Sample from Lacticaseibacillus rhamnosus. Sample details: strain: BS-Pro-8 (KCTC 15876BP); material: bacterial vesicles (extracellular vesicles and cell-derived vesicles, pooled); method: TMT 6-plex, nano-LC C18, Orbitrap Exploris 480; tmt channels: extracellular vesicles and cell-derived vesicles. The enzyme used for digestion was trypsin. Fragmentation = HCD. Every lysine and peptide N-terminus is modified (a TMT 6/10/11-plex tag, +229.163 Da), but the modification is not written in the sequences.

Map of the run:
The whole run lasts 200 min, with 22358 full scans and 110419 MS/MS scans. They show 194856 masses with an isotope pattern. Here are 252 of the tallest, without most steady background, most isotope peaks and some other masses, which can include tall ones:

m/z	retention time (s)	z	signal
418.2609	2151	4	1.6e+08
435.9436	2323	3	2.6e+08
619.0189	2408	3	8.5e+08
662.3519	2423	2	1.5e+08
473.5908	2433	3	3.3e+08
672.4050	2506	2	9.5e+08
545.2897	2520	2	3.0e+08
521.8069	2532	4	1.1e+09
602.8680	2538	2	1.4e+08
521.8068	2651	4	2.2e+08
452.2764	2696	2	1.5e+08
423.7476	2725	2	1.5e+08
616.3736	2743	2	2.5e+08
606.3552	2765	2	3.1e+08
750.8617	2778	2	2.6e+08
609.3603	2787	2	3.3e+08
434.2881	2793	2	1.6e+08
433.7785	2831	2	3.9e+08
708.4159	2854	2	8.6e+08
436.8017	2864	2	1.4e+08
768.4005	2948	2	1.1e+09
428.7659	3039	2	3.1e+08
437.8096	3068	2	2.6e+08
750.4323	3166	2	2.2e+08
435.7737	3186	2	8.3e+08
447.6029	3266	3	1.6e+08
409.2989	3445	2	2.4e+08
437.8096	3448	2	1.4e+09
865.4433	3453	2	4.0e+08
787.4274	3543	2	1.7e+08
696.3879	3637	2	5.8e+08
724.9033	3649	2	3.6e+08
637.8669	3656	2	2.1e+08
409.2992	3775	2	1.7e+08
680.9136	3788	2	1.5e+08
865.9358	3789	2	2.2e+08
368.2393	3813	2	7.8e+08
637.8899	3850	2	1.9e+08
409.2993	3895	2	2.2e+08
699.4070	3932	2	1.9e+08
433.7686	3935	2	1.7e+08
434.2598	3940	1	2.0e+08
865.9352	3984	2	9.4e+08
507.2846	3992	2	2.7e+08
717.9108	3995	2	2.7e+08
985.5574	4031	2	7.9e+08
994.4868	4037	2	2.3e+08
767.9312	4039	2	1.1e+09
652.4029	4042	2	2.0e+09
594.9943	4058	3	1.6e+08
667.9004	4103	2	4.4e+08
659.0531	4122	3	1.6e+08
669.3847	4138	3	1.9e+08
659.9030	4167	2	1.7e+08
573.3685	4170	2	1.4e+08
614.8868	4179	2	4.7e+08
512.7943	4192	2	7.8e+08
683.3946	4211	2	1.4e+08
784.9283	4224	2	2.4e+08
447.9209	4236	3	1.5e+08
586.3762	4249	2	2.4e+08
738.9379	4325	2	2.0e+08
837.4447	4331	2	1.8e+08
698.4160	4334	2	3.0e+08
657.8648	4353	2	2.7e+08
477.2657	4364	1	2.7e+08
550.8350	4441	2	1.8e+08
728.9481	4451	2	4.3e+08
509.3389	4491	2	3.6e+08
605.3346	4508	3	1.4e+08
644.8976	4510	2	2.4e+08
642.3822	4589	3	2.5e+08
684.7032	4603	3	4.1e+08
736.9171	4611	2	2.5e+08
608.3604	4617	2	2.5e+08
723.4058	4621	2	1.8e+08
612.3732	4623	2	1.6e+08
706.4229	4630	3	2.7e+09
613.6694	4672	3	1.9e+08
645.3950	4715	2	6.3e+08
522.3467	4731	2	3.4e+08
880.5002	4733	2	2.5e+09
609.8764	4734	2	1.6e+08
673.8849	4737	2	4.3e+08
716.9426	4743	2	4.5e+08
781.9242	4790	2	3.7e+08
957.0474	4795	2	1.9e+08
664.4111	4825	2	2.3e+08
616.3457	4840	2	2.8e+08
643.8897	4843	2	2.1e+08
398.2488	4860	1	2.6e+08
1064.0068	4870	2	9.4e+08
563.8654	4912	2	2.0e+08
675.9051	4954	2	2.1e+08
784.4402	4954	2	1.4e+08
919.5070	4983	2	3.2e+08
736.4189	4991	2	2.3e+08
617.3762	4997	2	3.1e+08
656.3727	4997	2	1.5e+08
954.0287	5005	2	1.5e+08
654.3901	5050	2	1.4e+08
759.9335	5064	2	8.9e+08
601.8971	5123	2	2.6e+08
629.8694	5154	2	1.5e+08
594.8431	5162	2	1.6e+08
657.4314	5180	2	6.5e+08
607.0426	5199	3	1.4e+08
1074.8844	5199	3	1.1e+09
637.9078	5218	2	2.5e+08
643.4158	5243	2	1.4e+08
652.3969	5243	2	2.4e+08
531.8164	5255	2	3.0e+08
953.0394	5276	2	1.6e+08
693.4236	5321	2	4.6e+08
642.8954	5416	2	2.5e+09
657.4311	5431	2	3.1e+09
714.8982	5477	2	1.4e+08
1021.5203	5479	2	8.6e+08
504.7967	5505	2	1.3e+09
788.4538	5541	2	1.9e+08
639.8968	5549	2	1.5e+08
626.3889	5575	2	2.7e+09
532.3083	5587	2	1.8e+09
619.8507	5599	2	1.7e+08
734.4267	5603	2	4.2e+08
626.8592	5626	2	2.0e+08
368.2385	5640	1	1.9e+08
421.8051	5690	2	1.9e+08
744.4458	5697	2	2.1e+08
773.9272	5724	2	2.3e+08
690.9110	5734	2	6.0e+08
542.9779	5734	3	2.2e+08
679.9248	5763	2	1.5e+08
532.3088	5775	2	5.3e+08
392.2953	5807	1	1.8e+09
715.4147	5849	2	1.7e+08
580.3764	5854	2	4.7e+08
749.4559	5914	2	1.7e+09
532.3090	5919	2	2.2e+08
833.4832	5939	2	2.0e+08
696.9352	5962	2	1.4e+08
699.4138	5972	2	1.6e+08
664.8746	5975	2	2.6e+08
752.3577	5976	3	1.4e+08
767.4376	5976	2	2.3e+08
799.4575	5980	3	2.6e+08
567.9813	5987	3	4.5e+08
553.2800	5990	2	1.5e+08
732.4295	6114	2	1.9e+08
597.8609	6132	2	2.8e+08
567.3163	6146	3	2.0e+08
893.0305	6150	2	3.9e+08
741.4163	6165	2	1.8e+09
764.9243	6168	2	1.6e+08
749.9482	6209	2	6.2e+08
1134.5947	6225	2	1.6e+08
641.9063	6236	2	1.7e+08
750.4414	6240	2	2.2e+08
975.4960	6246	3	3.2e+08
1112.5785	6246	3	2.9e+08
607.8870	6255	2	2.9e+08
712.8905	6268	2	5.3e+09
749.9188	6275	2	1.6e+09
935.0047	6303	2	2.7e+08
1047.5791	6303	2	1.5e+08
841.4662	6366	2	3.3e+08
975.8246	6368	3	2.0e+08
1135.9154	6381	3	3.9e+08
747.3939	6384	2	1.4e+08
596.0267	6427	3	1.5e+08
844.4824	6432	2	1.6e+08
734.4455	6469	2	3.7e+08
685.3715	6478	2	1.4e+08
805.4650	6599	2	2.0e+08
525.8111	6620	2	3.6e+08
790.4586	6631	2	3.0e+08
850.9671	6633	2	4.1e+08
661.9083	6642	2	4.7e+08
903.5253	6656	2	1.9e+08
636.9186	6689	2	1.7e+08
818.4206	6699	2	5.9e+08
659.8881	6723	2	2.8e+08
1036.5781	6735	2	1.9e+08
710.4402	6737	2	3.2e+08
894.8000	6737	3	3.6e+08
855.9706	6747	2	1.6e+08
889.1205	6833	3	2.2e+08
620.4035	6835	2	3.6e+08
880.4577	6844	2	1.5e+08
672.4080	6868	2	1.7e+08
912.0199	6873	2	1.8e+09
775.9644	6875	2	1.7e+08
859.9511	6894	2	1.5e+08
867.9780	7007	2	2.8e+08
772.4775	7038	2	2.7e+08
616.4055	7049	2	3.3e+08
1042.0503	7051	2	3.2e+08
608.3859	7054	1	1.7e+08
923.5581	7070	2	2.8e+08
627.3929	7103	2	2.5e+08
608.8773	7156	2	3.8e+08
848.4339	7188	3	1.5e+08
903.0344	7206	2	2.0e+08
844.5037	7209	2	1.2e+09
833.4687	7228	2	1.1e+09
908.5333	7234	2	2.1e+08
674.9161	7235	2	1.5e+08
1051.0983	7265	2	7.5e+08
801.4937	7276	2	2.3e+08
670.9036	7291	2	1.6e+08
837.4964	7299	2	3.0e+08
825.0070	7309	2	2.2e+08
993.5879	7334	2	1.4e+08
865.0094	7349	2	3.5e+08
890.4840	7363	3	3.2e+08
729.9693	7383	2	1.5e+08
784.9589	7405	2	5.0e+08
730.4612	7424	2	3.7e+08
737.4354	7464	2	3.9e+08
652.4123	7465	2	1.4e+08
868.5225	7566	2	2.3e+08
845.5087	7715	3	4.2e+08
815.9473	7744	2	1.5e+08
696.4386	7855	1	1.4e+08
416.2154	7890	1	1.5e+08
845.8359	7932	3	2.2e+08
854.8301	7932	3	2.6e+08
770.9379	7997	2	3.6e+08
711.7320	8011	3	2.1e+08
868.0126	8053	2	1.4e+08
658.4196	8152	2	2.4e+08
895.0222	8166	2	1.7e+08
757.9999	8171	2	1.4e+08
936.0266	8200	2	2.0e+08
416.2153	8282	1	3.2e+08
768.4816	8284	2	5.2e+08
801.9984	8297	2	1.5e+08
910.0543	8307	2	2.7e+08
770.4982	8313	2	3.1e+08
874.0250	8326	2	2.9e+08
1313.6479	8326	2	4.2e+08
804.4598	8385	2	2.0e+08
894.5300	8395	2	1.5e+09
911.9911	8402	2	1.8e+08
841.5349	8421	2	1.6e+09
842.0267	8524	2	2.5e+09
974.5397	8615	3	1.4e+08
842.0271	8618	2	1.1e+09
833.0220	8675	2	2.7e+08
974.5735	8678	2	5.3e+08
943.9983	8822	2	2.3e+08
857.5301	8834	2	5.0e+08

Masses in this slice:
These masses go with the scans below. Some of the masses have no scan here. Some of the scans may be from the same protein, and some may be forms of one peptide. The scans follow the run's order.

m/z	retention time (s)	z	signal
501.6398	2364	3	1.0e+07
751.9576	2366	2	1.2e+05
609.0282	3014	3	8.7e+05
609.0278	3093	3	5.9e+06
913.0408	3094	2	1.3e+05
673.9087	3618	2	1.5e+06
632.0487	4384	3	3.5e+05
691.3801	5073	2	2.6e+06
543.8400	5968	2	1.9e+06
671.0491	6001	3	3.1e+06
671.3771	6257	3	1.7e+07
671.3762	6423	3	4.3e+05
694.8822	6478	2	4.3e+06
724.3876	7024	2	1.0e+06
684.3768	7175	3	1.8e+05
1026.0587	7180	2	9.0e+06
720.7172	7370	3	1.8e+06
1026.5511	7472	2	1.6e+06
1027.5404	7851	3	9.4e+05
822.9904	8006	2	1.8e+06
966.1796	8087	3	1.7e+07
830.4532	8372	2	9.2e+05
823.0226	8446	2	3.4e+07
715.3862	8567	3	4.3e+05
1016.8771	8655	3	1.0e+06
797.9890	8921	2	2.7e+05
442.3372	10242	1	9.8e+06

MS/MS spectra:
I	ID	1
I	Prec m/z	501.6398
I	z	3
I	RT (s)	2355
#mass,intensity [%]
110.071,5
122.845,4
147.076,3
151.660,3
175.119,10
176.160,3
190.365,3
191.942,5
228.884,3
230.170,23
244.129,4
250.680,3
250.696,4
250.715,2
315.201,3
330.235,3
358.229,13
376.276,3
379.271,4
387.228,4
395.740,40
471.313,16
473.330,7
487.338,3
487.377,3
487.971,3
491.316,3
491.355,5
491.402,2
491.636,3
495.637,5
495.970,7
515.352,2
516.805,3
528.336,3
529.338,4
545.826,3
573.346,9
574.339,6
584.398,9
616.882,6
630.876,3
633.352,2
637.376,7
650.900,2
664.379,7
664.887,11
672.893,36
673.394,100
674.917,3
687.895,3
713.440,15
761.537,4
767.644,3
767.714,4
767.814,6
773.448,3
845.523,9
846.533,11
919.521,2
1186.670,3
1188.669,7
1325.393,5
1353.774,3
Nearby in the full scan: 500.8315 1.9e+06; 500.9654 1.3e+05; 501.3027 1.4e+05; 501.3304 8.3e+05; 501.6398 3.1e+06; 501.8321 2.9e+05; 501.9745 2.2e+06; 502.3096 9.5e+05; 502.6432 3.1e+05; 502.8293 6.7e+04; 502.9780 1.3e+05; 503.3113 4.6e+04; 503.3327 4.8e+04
Match: QLIESGNKR
Probability correct: 0.99
Source protein: Catabolite control protein A (ccpA, A0A0D6U6J0)
Assignments: 175.12 y1, 230.17 whole tag, 315.20 y3-NH3^2, 330.24 a1, 358.23 b1, 387.23 y5-NH3^2, 395.74 y5^2, 471.31 b2, 495.64 p-H2O^3, 495.97 p-NH3^3, 515.35 y2-NH3, 516.81 y7^2, 573.35 y8^2, 584.40 b3, 713.44 b4, 773.45 y5-NH3, 919.52 y6

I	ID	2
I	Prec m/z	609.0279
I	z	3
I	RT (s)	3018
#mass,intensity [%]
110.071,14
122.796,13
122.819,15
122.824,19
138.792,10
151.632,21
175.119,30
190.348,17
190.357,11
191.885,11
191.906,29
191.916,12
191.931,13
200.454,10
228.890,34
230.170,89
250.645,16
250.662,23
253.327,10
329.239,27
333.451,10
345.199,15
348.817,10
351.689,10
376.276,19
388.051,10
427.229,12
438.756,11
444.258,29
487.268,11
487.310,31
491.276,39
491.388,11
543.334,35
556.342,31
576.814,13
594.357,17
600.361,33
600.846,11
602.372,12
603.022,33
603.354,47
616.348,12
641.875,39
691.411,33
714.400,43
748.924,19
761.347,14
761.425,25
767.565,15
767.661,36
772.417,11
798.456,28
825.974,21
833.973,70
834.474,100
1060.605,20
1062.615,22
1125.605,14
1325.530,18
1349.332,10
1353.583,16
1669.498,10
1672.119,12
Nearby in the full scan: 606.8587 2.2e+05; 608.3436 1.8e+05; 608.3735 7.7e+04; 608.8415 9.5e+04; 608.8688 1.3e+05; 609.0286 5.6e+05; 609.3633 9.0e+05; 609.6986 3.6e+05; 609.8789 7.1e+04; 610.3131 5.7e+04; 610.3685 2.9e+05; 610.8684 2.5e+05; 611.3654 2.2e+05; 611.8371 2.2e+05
Match: VVN(deam)GNPNVKPATR
Probability correct: 0.98
Source protein: Catabolite control protein A (ccpA, A0A0D6U6J0)
Assignments: 175.12 y1, 230.17 whole tag, 329.24 b1, 427.23 y4-NH3, 444.26 y4, 543.33 b3, 556.34 y8^2, 600.36 b4, 603.02 p-H2O^3, 603.35 p-NH3^3, 641.88 y10^2, 691.41 b9^2, 714.40 b5, 748.92 y12^2, 825.97 b12^2

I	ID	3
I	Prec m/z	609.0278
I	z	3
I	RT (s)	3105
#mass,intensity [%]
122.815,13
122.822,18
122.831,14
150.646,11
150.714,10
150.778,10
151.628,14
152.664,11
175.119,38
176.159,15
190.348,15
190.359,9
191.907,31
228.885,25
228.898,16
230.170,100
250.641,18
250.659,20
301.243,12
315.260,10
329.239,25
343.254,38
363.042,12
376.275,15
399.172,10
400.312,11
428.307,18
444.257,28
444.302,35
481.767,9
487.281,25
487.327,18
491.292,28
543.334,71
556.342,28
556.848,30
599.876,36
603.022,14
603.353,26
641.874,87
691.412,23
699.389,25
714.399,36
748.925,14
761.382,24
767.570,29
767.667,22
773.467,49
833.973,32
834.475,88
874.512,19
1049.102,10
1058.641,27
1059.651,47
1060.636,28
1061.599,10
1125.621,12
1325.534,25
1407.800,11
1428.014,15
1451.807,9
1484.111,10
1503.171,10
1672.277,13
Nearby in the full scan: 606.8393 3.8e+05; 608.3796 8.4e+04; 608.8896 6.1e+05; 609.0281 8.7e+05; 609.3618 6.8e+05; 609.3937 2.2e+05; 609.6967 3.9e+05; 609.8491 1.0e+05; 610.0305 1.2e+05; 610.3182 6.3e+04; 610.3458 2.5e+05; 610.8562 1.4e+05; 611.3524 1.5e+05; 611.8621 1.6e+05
The same precursor as scan 2. Recurring here: that scan's b3, b5, b9^2, y1, y4, y8^2, y10^2 and y12^2.
Match: VVN(deam)GNPNVKPATR
Probability correct: 0.99
Source protein: Catabolite control protein A (ccpA, A0A0D6U6J0)
Assignments: 175.12 y1, 230.17 whole tag, 301.24 a1, 329.24 b1, 400.31 a2, 428.31 b2, 444.26 y4, 543.33 b3, 556.34 y8^2, 556.85 y8^2 isotope, 603.02 p-H2O^3, 603.35 p-NH3^3, 641.87 y10^2, 691.41 b9^2, 699.39 y11^2, 714.40 b5, 748.93 y12^2

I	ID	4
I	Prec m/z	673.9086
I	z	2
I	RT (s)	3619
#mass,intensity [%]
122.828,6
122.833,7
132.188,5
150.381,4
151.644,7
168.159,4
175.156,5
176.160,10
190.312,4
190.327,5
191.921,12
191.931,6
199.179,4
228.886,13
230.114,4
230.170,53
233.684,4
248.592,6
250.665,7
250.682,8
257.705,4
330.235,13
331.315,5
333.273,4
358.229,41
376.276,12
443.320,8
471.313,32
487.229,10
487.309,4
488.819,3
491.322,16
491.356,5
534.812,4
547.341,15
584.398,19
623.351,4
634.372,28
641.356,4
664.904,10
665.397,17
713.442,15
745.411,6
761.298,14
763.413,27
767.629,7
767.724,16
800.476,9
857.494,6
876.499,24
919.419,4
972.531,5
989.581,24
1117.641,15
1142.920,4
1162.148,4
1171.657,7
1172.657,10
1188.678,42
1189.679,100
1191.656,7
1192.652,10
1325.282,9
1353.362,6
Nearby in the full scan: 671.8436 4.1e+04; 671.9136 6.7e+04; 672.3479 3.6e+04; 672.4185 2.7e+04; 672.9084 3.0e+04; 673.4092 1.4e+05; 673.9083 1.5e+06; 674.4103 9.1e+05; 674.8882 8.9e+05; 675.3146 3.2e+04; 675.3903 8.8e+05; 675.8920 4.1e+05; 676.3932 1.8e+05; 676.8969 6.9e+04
Compared with scan 1, the neutral mass is about 156.09 Da lighter. The peaks in common include scan 1's b1, b2, b3 and b4. Moved by the same mass: that scan's y6 to 763.41 (y5 here).
Match: QLIESGNK
Probability correct: 0.99
Source protein: Catabolite control protein A (ccpA, A0A0D6U6J0)
Assignments: 230.17 whole tag, 330.24 a1, 358.23 b1, 376.28 y1, 443.32 a2, 471.31 b2, 547.34 y3, 584.40 b3, 634.37 y4, 664.90 p-H2O^2, 665.40 p-NH3^2, 713.44 b4, 745.41 y5-H2O, 763.41 y5, 800.48 b5, 857.49 b6, 876.50 y6, 989.58 y7

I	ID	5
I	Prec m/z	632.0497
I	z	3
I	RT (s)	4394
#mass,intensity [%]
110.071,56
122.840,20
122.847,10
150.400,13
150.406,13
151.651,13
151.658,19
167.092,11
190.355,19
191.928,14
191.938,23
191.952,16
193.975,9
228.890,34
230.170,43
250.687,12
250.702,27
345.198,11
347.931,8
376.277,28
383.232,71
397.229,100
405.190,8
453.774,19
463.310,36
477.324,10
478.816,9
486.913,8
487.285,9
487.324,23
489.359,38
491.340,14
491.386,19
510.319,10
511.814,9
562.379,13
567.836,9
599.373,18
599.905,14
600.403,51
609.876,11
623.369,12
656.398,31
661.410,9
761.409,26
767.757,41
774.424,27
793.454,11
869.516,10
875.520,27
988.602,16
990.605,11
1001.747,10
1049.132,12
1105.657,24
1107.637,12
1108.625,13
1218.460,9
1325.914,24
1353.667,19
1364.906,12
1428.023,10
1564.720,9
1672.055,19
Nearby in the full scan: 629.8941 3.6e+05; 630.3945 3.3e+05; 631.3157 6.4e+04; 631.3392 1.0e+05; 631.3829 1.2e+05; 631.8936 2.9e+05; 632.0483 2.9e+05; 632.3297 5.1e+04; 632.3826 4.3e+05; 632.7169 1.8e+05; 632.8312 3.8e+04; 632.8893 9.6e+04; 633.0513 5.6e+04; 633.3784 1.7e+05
Match: AGLQGHIIGGAQVSK
Probability correct: 0.99
Source protein: UDP-N-acetylenolpyruvoylglucosamine reductase (murB, A0A6N3B4G9)
Assignments: 110.07 H immonium, 230.17 whole tag, 376.28 y1, 397.23 b6^2, 453.77 b7^2, 463.31 y2, 510.32 b8^2, 562.38 y3, 599.37 b4, 656.40 b5, 793.45 b6, 875.52 y7, 988.60 y8

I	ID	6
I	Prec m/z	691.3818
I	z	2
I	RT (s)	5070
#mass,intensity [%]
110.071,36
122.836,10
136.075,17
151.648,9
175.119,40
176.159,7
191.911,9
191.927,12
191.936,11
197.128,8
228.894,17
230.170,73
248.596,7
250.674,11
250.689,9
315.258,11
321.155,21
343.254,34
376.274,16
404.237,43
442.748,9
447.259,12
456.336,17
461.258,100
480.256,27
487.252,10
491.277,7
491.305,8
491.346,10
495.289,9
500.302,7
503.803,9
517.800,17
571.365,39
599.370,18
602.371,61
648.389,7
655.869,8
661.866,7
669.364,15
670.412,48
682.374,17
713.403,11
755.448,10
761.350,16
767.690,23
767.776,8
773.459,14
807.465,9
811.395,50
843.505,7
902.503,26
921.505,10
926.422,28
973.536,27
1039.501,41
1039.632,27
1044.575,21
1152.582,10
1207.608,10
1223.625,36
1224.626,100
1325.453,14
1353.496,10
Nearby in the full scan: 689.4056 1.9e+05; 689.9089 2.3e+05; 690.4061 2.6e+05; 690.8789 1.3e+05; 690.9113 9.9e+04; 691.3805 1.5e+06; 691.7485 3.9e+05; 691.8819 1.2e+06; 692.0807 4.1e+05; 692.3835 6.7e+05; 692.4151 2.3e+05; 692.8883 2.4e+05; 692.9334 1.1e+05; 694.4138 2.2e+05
Match: LIDTTEAAYR
Probability correct: 0.99
Source protein: UDP-N-acetylenolpyruvoylglucosamine reductase (murB, A0A6N3B4G9)
Assignments: 136.08 Y immonium, 175.12 y1, 230.17 whole tag, 315.26 a1, 321.16 y2-NH3, 343.25 b1, 456.34 b2, 480.26 y4, 571.37 b3, 682.37 p-H2O^2, 755.45 b5-H2O, 773.46 b5, 811.40 y7, 902.50 b6, 926.42 y8, 973.54 b7, 1039.50 y9, 1044.58 b8
Probably mixed in: QAAVAHNIPVLQPEK, 3+, precursor 691.75. Ions: 376.27 y1, 500.30 b3, 599.37 b4, 602.37 y3, 670.41 b5, 807.47 b6, 921.51 b7, 1039.63 y7

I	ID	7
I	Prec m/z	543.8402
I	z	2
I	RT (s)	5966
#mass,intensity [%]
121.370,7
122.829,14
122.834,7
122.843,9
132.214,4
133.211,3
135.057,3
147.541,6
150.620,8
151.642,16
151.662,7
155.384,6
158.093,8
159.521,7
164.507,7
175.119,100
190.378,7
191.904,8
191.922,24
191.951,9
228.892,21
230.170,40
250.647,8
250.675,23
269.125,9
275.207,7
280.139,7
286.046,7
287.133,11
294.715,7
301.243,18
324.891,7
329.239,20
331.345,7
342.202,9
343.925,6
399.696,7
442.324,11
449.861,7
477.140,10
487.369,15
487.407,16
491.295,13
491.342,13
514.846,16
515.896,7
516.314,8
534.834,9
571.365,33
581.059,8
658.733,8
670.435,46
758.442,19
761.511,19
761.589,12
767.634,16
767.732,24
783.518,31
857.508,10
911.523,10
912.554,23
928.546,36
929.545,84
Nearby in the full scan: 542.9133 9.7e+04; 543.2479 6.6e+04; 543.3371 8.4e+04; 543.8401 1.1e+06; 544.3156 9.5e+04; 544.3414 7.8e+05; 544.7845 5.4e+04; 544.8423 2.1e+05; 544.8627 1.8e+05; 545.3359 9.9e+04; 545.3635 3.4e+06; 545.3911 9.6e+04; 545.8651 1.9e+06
Match: VLEVIER
Probability correct: 0.95
Source protein: Catabolite control protein A (ccpA, A0A0D6U6J0)
Assignments: 158.09 y1-NH3, 175.12 y1, 230.17 whole tag, 287.13 y2-NH3, 301.24 a1, 329.24 b1, 342.20 internal LEV, 442.32 b2, 516.31 y4, 534.83 p-H2O^2, 571.37 b3, 670.44 b4, 758.44 y6, 783.52 b5, 912.55 b6

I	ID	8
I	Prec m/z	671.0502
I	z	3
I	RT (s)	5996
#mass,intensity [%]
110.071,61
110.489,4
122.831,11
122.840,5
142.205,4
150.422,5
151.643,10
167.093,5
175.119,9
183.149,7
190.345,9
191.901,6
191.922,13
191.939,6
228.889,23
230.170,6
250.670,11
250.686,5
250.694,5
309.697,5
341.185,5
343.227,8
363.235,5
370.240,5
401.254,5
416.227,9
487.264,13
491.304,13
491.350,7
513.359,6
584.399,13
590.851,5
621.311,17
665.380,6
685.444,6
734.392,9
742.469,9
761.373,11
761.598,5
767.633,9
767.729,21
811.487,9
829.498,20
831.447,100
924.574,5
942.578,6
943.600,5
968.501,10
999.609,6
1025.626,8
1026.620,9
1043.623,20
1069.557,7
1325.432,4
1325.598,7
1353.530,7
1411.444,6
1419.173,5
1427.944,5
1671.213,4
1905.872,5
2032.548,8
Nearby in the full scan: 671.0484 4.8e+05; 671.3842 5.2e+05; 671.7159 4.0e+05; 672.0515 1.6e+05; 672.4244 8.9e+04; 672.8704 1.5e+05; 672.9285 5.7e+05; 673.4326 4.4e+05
Match: VALATGSLTHPINGQFR
Probability correct: 0.99
Source protein: Catabolite control protein A (ccpA, A0A0D6U6J0)
Assignments: 110.07 H immonium, 175.12 y1, 230.17 whole tag, 416.23 y7^2, 513.36 b3, 584.40 b4, 590.85 b10^2, 621.31 y5, 665.38 p-NH3^3, 685.44 b5, 734.39 y6, 742.47 b6, 811.49 b7-H2O, 829.50 b7, 831.45 y7, 924.57 b8-H2O, 942.58 b8, 968.50 y8, 1025.63 b9-H2O, 1026.62 b9-H2O isotope, 1043.62 b9, 1069.56 y9

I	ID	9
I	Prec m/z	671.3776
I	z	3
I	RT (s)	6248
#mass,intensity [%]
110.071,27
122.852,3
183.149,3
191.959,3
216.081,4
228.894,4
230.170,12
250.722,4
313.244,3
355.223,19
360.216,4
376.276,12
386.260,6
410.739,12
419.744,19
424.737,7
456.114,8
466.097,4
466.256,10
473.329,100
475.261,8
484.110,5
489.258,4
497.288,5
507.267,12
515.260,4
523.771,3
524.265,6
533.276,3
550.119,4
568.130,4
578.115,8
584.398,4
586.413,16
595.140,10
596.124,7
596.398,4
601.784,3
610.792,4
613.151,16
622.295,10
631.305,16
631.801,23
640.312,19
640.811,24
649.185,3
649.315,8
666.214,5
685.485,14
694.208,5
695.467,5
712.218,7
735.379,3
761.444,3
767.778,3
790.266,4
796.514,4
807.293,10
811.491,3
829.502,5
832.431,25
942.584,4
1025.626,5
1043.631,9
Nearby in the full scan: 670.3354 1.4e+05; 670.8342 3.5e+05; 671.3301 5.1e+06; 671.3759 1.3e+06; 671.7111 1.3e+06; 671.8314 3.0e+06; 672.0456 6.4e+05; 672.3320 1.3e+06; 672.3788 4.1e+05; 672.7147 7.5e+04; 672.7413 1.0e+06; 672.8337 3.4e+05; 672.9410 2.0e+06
Compared with scan 8, the neutral mass is about 0.98 Da heavier. Shared peaks include that scan's b4, b7, b8 and b9. Shifted by that mass: that scan's y5 to 622.30, y6 to 735.38, y7 to 832.43.
Match: VALATGSLTHPIN(deam)GQFR
Probability correct: 0.99
Source protein: Catabolite control protein A (ccpA, A0A0D6U6J0)
Assignments: 110.07 H immonium, 230.17 whole tag, 489.26 y4-H2O, 507.27 y4, 584.40 b4, 622.30 y5, 735.38 y6, 811.49 b7-H2O, 829.50 b7, 832.43 y7, 942.58 b8, 1025.63 b9-H2O, 1043.63 b9

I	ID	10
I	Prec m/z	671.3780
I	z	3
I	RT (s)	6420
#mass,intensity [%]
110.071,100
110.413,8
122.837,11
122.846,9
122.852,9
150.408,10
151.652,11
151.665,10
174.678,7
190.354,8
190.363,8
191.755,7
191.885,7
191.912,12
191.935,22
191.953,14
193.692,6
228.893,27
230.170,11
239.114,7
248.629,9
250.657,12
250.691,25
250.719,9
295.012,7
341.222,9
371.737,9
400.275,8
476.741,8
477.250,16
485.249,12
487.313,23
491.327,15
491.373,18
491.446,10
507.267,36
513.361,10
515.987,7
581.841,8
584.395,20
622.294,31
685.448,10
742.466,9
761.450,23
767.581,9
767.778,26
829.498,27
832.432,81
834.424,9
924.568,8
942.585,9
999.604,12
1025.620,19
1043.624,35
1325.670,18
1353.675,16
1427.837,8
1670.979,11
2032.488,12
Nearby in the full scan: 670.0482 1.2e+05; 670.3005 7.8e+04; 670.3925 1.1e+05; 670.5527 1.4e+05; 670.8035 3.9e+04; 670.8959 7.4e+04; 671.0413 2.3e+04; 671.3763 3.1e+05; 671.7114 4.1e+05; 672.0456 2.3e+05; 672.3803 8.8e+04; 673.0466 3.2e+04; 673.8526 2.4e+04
Same precursor as scan 9, but 3 min later. Shared peaks include that scan's b4, b7, b8, b9, y4, y5 and y7.
Match: VALATGSLTHPIN(deam)GQFR
Probability correct: 0.99
Source protein: Catabolite control protein A (ccpA, A0A0D6U6J0)
Assignments: 110.07 H immonium, 230.17 whole tag, 239.11 internal TH, 400.28 b2, 485.25 y8^2, 507.27 y4, 513.36 b3, 581.84 b10-H2O^2, 584.40 b4, 622.29 y5, 685.45 b5, 742.47 b6, 829.50 b7, 832.43 y7, 924.57 b8-H2O, 942.59 b8, 1025.62 b9-H2O, 1043.62 b9

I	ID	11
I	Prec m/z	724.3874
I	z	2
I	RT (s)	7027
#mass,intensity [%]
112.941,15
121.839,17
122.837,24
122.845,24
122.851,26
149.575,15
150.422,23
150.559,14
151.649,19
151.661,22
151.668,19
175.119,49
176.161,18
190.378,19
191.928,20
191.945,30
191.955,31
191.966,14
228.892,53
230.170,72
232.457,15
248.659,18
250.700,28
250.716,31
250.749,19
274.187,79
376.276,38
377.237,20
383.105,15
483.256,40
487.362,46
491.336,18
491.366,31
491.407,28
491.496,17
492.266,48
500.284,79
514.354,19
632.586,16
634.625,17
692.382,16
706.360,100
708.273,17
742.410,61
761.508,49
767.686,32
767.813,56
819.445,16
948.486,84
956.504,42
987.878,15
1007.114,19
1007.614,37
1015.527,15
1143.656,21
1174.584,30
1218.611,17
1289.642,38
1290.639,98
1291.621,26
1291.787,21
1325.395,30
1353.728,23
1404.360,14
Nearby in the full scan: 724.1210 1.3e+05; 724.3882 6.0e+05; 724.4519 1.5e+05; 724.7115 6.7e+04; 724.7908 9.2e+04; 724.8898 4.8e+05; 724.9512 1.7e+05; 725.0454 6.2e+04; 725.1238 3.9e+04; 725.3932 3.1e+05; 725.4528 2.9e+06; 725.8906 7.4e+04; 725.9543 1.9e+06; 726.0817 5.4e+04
Match: FDVDLEPEVR
Probability correct: 0.99
Source protein: UDP-N-acetylenolpyruvoylglucosamine reductase (murB, A0A6N3B4G9)
Assignments: 175.12 y1, 230.17 whole tag, 274.19 y2, 377.24 b1, 483.26 y4-NH3, 492.27 b2, 500.28 y4, 706.36 b4, 742.41 y6, 819.45 b5, 948.49 b6, 956.50 y8, 1174.58 b8

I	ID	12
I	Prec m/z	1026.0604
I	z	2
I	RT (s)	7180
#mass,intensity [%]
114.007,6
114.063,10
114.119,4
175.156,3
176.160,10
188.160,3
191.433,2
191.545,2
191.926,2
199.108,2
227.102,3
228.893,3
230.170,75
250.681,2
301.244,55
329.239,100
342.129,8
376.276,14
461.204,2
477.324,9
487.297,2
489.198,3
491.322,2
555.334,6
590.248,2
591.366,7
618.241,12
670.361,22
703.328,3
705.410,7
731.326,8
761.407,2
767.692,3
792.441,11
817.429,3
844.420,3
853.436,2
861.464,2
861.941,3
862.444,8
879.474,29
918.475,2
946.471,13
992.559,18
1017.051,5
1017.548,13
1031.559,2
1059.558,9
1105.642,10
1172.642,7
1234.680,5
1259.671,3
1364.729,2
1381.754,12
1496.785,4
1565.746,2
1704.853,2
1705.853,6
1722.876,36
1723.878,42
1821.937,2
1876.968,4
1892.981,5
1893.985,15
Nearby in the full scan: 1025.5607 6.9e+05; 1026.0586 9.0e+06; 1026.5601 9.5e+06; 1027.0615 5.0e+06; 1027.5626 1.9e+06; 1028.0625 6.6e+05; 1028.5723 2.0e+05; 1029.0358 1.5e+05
Match: VPEDFEIISSNNTK
Probability correct: 0.99
Source protein: Catabolite control protein A (ccpA, A0A0D6U6J0)
Assignments: 199.11 internal PE-CO, 227.10 internal PE, 230.17 whole tag, 301.24 a1, 329.24 b1, 342.13 internal PED, 376.28 y1, 477.32 y2, 489.20 internal PEDF, 555.33 b3, 591.37 y3, 618.24 internal PEDFE, 670.36 b4, 705.41 y4, 731.33 internal PEDFEI, 792.44 y5, 817.43 b5, 853.44 y13-NH3^2, 861.46 y6-H2O, 861.94 y13^2, 862.44 y6-NH3, 879.47 y6, 918.48 a6, 946.47 b6, 992.56 y7, 1017.05 p-H2O^2, 1017.55 p-NH3^2, 1031.56 a7, 1059.56 b7, 1105.64 y8, 1172.64 b8, 1234.68 y9, 1259.67 b9, 1364.73 y10-NH3, 1381.75 y10, 1496.79 y11, 1704.85 y13-H2O, 1705.85 y13-NH3, 1722.88 y13, 1723.88 y13 isotope

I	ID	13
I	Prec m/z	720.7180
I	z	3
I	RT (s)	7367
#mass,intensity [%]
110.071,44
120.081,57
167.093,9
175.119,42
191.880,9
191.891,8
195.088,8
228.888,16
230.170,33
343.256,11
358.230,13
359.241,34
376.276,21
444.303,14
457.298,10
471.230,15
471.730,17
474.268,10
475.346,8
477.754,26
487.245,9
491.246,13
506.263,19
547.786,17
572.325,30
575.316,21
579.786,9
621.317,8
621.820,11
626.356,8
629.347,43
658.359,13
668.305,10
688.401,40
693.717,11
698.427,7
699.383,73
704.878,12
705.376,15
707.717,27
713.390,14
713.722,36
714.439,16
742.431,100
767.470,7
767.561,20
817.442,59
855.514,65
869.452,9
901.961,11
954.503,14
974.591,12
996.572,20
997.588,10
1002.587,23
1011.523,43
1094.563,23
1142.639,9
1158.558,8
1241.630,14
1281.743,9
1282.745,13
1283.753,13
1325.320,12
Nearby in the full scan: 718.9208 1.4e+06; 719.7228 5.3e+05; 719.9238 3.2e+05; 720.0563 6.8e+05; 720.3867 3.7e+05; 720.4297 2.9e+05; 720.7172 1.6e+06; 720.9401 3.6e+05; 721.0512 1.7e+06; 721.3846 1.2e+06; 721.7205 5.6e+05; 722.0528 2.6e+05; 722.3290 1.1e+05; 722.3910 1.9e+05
Match: QVDGLIFM(ox)GHELTDAIR
Probability correct: 0.99
Source protein: Catabolite control protein A (ccpA, A0A0D6U6J0)
Assignments: 110.07 H immonium, 120.08 F immonium, 167.09 internal GH-CO, 175.12 y1, 195.09 internal GH, 230.17 whole tag, 358.23 b1, 359.24 y3, 457.30 b2, 474.27 y4, 477.75 y8^2, 506.26 y9^2, 547.79 y10-CH4SO^2, 572.33 b3, 575.32 y5, 579.79 y10^2, 629.35 b4, 688.40 y6, 699.38 p-CH4SO^3, 714.44 a5, 742.43 b5, 817.44 y7, 855.51 b6, 901.96 y16^2, 954.50 y8, 974.59 a7, 1002.59 b7, 1011.52 y9, 1094.56 y10-CH4SO, 1142.64 b9-CH4SO, 1158.56 y10, 1241.63 y11-CH4SO

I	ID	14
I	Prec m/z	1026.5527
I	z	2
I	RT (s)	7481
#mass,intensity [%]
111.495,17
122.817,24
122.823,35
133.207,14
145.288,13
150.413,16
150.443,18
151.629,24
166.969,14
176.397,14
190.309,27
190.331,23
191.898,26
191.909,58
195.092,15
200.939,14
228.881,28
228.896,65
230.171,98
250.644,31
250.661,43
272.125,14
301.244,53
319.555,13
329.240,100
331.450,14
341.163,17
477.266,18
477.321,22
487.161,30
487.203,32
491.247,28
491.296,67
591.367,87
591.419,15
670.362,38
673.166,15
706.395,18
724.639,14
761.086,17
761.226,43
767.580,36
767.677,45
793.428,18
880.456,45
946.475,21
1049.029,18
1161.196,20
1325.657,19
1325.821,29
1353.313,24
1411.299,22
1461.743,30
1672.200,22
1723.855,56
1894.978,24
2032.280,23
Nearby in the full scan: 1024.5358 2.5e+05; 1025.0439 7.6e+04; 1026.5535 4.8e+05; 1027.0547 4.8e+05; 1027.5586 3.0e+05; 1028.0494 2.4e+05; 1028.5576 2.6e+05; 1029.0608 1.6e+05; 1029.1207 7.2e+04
Relative to scan 12, this peptide measures about 0.98 Da heavier. The peaks in common include that scan's b1, b4, b6, y2 and y3. Moved by the same mass: that scan's y4 to 706.40, y5 to 793.43, y6 to 880.46, y13 to 1723.86.
Match: VPEDFEIISSN(deam)NTK
Probability correct: 0.99
Source protein: Catabolite control protein A (ccpA, A0A0D6U6J0)
Assignments: 230.17 whole tag, 301.24 a1, 329.24 b1, 477.32 y2, 591.37 y3, 670.36 b4, 706.40 y4, 793.43 y5, 880.46 y6, 946.48 b6, 1461.74 b11, 1723.86 y13

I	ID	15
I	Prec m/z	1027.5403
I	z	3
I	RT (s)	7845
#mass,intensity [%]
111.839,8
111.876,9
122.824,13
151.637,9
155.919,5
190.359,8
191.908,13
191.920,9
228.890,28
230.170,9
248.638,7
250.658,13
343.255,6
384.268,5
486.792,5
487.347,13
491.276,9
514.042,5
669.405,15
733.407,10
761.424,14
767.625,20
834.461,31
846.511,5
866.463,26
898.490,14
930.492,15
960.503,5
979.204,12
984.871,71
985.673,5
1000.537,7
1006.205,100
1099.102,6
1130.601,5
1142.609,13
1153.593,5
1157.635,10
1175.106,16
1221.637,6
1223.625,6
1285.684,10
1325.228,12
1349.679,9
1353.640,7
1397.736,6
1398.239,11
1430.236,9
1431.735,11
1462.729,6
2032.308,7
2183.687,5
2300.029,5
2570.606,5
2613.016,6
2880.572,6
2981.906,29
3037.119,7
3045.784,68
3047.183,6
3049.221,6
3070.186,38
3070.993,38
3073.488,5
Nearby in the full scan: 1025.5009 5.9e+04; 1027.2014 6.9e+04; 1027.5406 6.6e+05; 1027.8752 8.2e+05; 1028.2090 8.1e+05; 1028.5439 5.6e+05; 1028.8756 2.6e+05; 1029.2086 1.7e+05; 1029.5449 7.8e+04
Match: LTEM(ox)TRPQLTSIDQPLYDIGAVAM(ox)R
Probability correct: 0.60
Source protein: Catabolite control protein A (ccpA, A0A0D6U6J0), if the peptide is right
Assignments: 230.17 whole tag, 343.26 b1, 669.41 y7-CH4SO, 733.41 y7, 866.46 b13^2, 930.49 b14^2, 960.50 b6-NH3, 1006.21 p-CH4SO^3, 1130.60 y20^2, 1157.64 y11-CH4SO, 1221.64 y11, 1349.68 y12

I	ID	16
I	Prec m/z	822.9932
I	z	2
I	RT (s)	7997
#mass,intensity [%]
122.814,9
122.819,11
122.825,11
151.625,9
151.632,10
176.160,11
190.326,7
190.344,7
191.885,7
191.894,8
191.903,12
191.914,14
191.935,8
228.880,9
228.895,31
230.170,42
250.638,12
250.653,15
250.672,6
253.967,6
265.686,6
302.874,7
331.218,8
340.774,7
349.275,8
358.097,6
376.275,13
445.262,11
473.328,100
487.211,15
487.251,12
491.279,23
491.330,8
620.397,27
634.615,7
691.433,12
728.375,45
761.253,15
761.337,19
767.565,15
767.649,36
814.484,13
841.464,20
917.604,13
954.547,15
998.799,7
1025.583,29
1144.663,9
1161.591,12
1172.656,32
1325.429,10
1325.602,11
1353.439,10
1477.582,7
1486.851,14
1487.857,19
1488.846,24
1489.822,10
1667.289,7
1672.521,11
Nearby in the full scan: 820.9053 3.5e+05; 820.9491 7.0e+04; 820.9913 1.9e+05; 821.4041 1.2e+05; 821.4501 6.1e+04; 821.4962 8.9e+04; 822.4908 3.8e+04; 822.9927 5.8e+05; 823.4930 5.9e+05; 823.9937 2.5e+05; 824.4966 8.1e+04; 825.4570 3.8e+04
Match: TGGPADLLAFPK
Probability correct: 0.99
Source protein: UDP-N-acetylenolpyruvoylglucosamine reductase (murB, A0A6N3B4G9)
Assignments: 230.17 whole tag, 331.22 b1, 376.28 y1, 445.26 b3, 473.33 y2, 620.40 y3, 691.43 y4, 728.38 b6, 814.48 p-NH3^2, 841.46 b7, 917.60 y6, 954.55 b8, 1025.58 b9, 1144.66 a10, 1172.66 b10

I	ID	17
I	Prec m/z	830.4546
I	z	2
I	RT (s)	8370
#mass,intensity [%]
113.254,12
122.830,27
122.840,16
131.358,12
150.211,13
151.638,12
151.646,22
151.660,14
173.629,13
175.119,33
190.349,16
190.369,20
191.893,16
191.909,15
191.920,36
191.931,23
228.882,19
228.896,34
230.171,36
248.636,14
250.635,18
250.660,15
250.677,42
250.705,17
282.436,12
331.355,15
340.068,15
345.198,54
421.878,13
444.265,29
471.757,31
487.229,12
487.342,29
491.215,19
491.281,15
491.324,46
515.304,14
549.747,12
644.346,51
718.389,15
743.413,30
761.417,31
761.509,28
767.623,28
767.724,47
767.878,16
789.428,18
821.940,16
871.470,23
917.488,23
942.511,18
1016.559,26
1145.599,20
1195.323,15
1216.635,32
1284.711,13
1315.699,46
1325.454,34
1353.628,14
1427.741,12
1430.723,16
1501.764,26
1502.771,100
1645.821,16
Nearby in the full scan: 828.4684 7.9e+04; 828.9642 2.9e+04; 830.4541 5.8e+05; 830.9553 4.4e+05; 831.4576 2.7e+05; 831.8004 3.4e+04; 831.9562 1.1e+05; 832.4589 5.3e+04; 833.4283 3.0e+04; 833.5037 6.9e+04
Match: DVAEVQALVEMAR
Probability correct: 0.99
Source protein: UDP-N-acetylenolpyruvoylglucosamine reductase (murB, A0A6N3B4G9)
Assignments: 175.12 y1, 230.17 whole tag, 345.20 b1, 444.27 b2, 515.30 b3, 644.35 b4, 718.39 y6, 743.41 b5, 789.43 y7, 821.94 p-NH3^2, 871.47 b6, 917.49 y8, 942.51 b7, 1016.56 y9, 1145.60 y10, 1216.64 y11, 1315.70 y12

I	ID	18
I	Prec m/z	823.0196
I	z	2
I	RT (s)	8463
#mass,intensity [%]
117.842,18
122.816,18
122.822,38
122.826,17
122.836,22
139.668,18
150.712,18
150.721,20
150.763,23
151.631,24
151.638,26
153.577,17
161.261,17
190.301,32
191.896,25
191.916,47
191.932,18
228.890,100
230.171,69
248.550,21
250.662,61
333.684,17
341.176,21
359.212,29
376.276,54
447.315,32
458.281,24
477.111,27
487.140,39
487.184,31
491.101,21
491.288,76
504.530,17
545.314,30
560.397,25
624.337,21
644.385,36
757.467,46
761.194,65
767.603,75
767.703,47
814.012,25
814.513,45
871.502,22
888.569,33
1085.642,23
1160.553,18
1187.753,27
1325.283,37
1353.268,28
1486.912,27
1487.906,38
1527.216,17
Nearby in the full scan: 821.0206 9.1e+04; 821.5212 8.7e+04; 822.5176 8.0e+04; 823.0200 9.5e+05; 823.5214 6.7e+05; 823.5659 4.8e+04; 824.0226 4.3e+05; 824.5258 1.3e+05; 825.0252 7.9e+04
Match: EVSVLNTLLAK
Probability correct: 0.99
Source protein: Catabolite control protein A (ccpA, A0A0D6U6J0)
Assignments: 230.17 whole tag, 359.21 b1, 376.28 y1, 447.32 y2, 458.28 b2, 545.31 b3, 560.40 y3, 644.39 b4, 757.47 b5, 814.01 p-H2O^2, 814.51 p-NH3^2, 871.50 b6, 888.57 y6, 1085.64 b8, 1187.75 y9

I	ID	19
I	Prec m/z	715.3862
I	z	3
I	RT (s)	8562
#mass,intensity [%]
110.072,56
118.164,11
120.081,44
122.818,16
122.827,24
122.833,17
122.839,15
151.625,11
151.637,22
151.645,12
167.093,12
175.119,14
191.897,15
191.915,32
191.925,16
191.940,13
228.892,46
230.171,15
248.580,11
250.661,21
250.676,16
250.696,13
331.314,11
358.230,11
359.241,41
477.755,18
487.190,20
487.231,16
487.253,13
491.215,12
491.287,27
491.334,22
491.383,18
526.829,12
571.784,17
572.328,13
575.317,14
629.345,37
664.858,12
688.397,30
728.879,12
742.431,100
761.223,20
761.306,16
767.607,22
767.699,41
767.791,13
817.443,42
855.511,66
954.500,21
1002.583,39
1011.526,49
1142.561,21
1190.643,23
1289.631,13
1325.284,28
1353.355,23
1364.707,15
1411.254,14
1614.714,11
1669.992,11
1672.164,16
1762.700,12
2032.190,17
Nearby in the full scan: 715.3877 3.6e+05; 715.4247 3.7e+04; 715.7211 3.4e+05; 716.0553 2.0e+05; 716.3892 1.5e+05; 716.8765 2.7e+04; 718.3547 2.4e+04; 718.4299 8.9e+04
Relative to scan 13, the neutral mass is about 16.00 Da lighter. Recurring here: that scan's y1, y3, y5, y6, y7, y8, y8^2 and y9. Moved by the same mass, divided by the ion's charge: that scan's y10 to 1142.56, y10^2 to 571.78.
Match: QVDGLIFMGHELTDAIR
Probability correct: 0.99
Source protein: Catabolite control protein A (ccpA, A0A0D6U6J0)
Assignments: 110.07 H immonium, 120.08 F immonium, 175.12 y1, 230.17 whole tag, 358.23 b1, 359.24 y3, 477.76 y8^2, 571.78 y10^2, 572.33 b3, 575.32 y5, 629.35 b4, 688.40 y6, 728.88 b11^2, 742.43 b5, 817.44 y7, 855.51 b6, 954.50 y8, 1002.58 b7, 1011.53 y9, 1142.56 y10, 1190.64 b9, 1289.63 y11

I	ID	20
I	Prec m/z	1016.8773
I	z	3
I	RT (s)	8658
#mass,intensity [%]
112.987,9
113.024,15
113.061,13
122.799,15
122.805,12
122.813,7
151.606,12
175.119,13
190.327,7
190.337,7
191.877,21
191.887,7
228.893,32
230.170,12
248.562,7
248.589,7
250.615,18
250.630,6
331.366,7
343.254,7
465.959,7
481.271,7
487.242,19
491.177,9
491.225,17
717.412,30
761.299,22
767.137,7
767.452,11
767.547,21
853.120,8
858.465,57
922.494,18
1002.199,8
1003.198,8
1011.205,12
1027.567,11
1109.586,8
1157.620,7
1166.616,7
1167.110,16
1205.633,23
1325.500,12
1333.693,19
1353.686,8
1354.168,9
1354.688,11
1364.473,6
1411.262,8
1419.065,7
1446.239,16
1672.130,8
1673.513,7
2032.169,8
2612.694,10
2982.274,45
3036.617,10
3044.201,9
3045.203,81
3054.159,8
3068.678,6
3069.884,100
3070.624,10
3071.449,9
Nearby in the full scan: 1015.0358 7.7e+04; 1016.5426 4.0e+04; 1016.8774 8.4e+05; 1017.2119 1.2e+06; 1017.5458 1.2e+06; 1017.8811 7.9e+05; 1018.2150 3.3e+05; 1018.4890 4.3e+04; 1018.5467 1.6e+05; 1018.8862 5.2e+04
Match: LTEMTRPQLTSIDQPLYDIGAVAMR
Probability correct: 0.90
Source protein: Catabolite control protein A (ccpA, A0A0D6U6J0)
Assignments: 175.12 y1, 230.17 whole tag, 343.25 b1, 481.27 b6^2, 717.41 y7, 858.47 b13^2, 922.49 b14^2, 1011.21 p-NH3^3, 1027.57 b16^2, 1157.62 b18-H2O^2, 1166.62 b18^2, 1167.11 b18^2 isotope, 1205.63 y11, 1333.69 y12, 1353.69 y24^2

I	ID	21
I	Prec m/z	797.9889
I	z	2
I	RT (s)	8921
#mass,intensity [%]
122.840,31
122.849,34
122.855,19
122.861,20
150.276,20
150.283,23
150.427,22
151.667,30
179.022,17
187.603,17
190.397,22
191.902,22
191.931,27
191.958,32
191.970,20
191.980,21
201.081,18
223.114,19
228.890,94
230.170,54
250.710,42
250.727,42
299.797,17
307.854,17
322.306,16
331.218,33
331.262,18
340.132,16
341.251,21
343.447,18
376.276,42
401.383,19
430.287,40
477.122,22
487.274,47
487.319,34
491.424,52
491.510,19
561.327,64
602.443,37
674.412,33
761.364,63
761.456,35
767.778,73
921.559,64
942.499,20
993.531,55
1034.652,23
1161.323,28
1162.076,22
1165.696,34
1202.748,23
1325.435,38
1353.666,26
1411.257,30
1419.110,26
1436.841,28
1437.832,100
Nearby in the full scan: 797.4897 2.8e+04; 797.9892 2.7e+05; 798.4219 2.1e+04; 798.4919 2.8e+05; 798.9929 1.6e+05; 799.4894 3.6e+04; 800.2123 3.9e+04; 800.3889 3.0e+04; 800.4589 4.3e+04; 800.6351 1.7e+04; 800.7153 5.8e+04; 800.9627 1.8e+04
Match: TVMLGFDILK
Probability correct: 0.99
Source protein: Catabolite control protein A (ccpA, A0A0D6U6J0)
Assignments: 230.17 whole tag, 331.22 b1, 376.28 y1, 430.29 b2, 561.33 b3, 602.44 y3, 674.41 b4, 921.56 y6, 993.53 b7, 1034.65 y7, 1165.70 y8

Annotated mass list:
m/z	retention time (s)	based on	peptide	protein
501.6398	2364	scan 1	QLIESGNKR	ccpA
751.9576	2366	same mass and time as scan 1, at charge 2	QLIESGNKR	ccpA
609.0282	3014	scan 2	VVN(deam)GNPNVKPATR	ccpA
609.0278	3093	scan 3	VVN(deam)GNPNVKPATR	ccpA
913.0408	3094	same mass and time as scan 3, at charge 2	VVN(deam)GNPNVKPATR	ccpA
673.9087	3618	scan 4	QLIESGNK	ccpA
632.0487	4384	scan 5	AGLQGHIIGGAQVSK	murB
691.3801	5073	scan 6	LIDTTEAAYR	murB
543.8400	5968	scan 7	VLEVIER	ccpA
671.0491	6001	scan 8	VALATGSLTHPINGQFR	ccpA
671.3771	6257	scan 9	VALATGSLTHPIN(deam)GQFR	ccpA
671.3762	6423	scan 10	VALATGSLTHPIN(deam)GQFR	ccpA
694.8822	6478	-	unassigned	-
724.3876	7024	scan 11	FDVDLEPEVR	murB
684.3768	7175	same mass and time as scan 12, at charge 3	VPEDFEIISSNNTK	ccpA
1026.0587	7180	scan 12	VPEDFEIISSNNTK	ccpA
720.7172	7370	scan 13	QVDGLIFM(ox)GHELTDAIR	ccpA
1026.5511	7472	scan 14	VPEDFEIISSN(deam)NTK	ccpA
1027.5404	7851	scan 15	LTEM(ox)TRPQLTSIDQPLYDIGAVAM(ox)R (uncertain)	ccpA, if the peptide is right
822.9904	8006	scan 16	TGGPADLLAFPK	murB
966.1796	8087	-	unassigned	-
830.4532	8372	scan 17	DVAEVQALVEMAR	murB
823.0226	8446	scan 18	EVSVLNTLLAK	ccpA
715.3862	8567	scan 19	QVDGLIFMGHELTDAIR	ccpA
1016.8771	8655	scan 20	LTEMTRPQLTSIDQPLYDIGAVAMR	ccpA
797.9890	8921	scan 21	TVMLGFDILK	ccpA
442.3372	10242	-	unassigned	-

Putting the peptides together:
- Scans 1, 2, 3, 4, 7, 8, 9, 10, 12, 13, 14, 18, 19, 20 and 21: 10 peptides of Catabolite control protein A (ccpA, A0A0D6U6J0). These scans cover residues 25-37, 40-46, 108-135, 174-199, 266-304 and 319-328 of its 333 residues. Scan 15 may belong here too.
- Scans 5, 6, 11, 16 and 17: 5 peptides of UDP-N-acetylenolpyruvoylglucosamine reductase (murB, A0A6N3B4G9). These scans cover residues 27-51, 101-110, 237-251 and 283-292 of its 299 residues.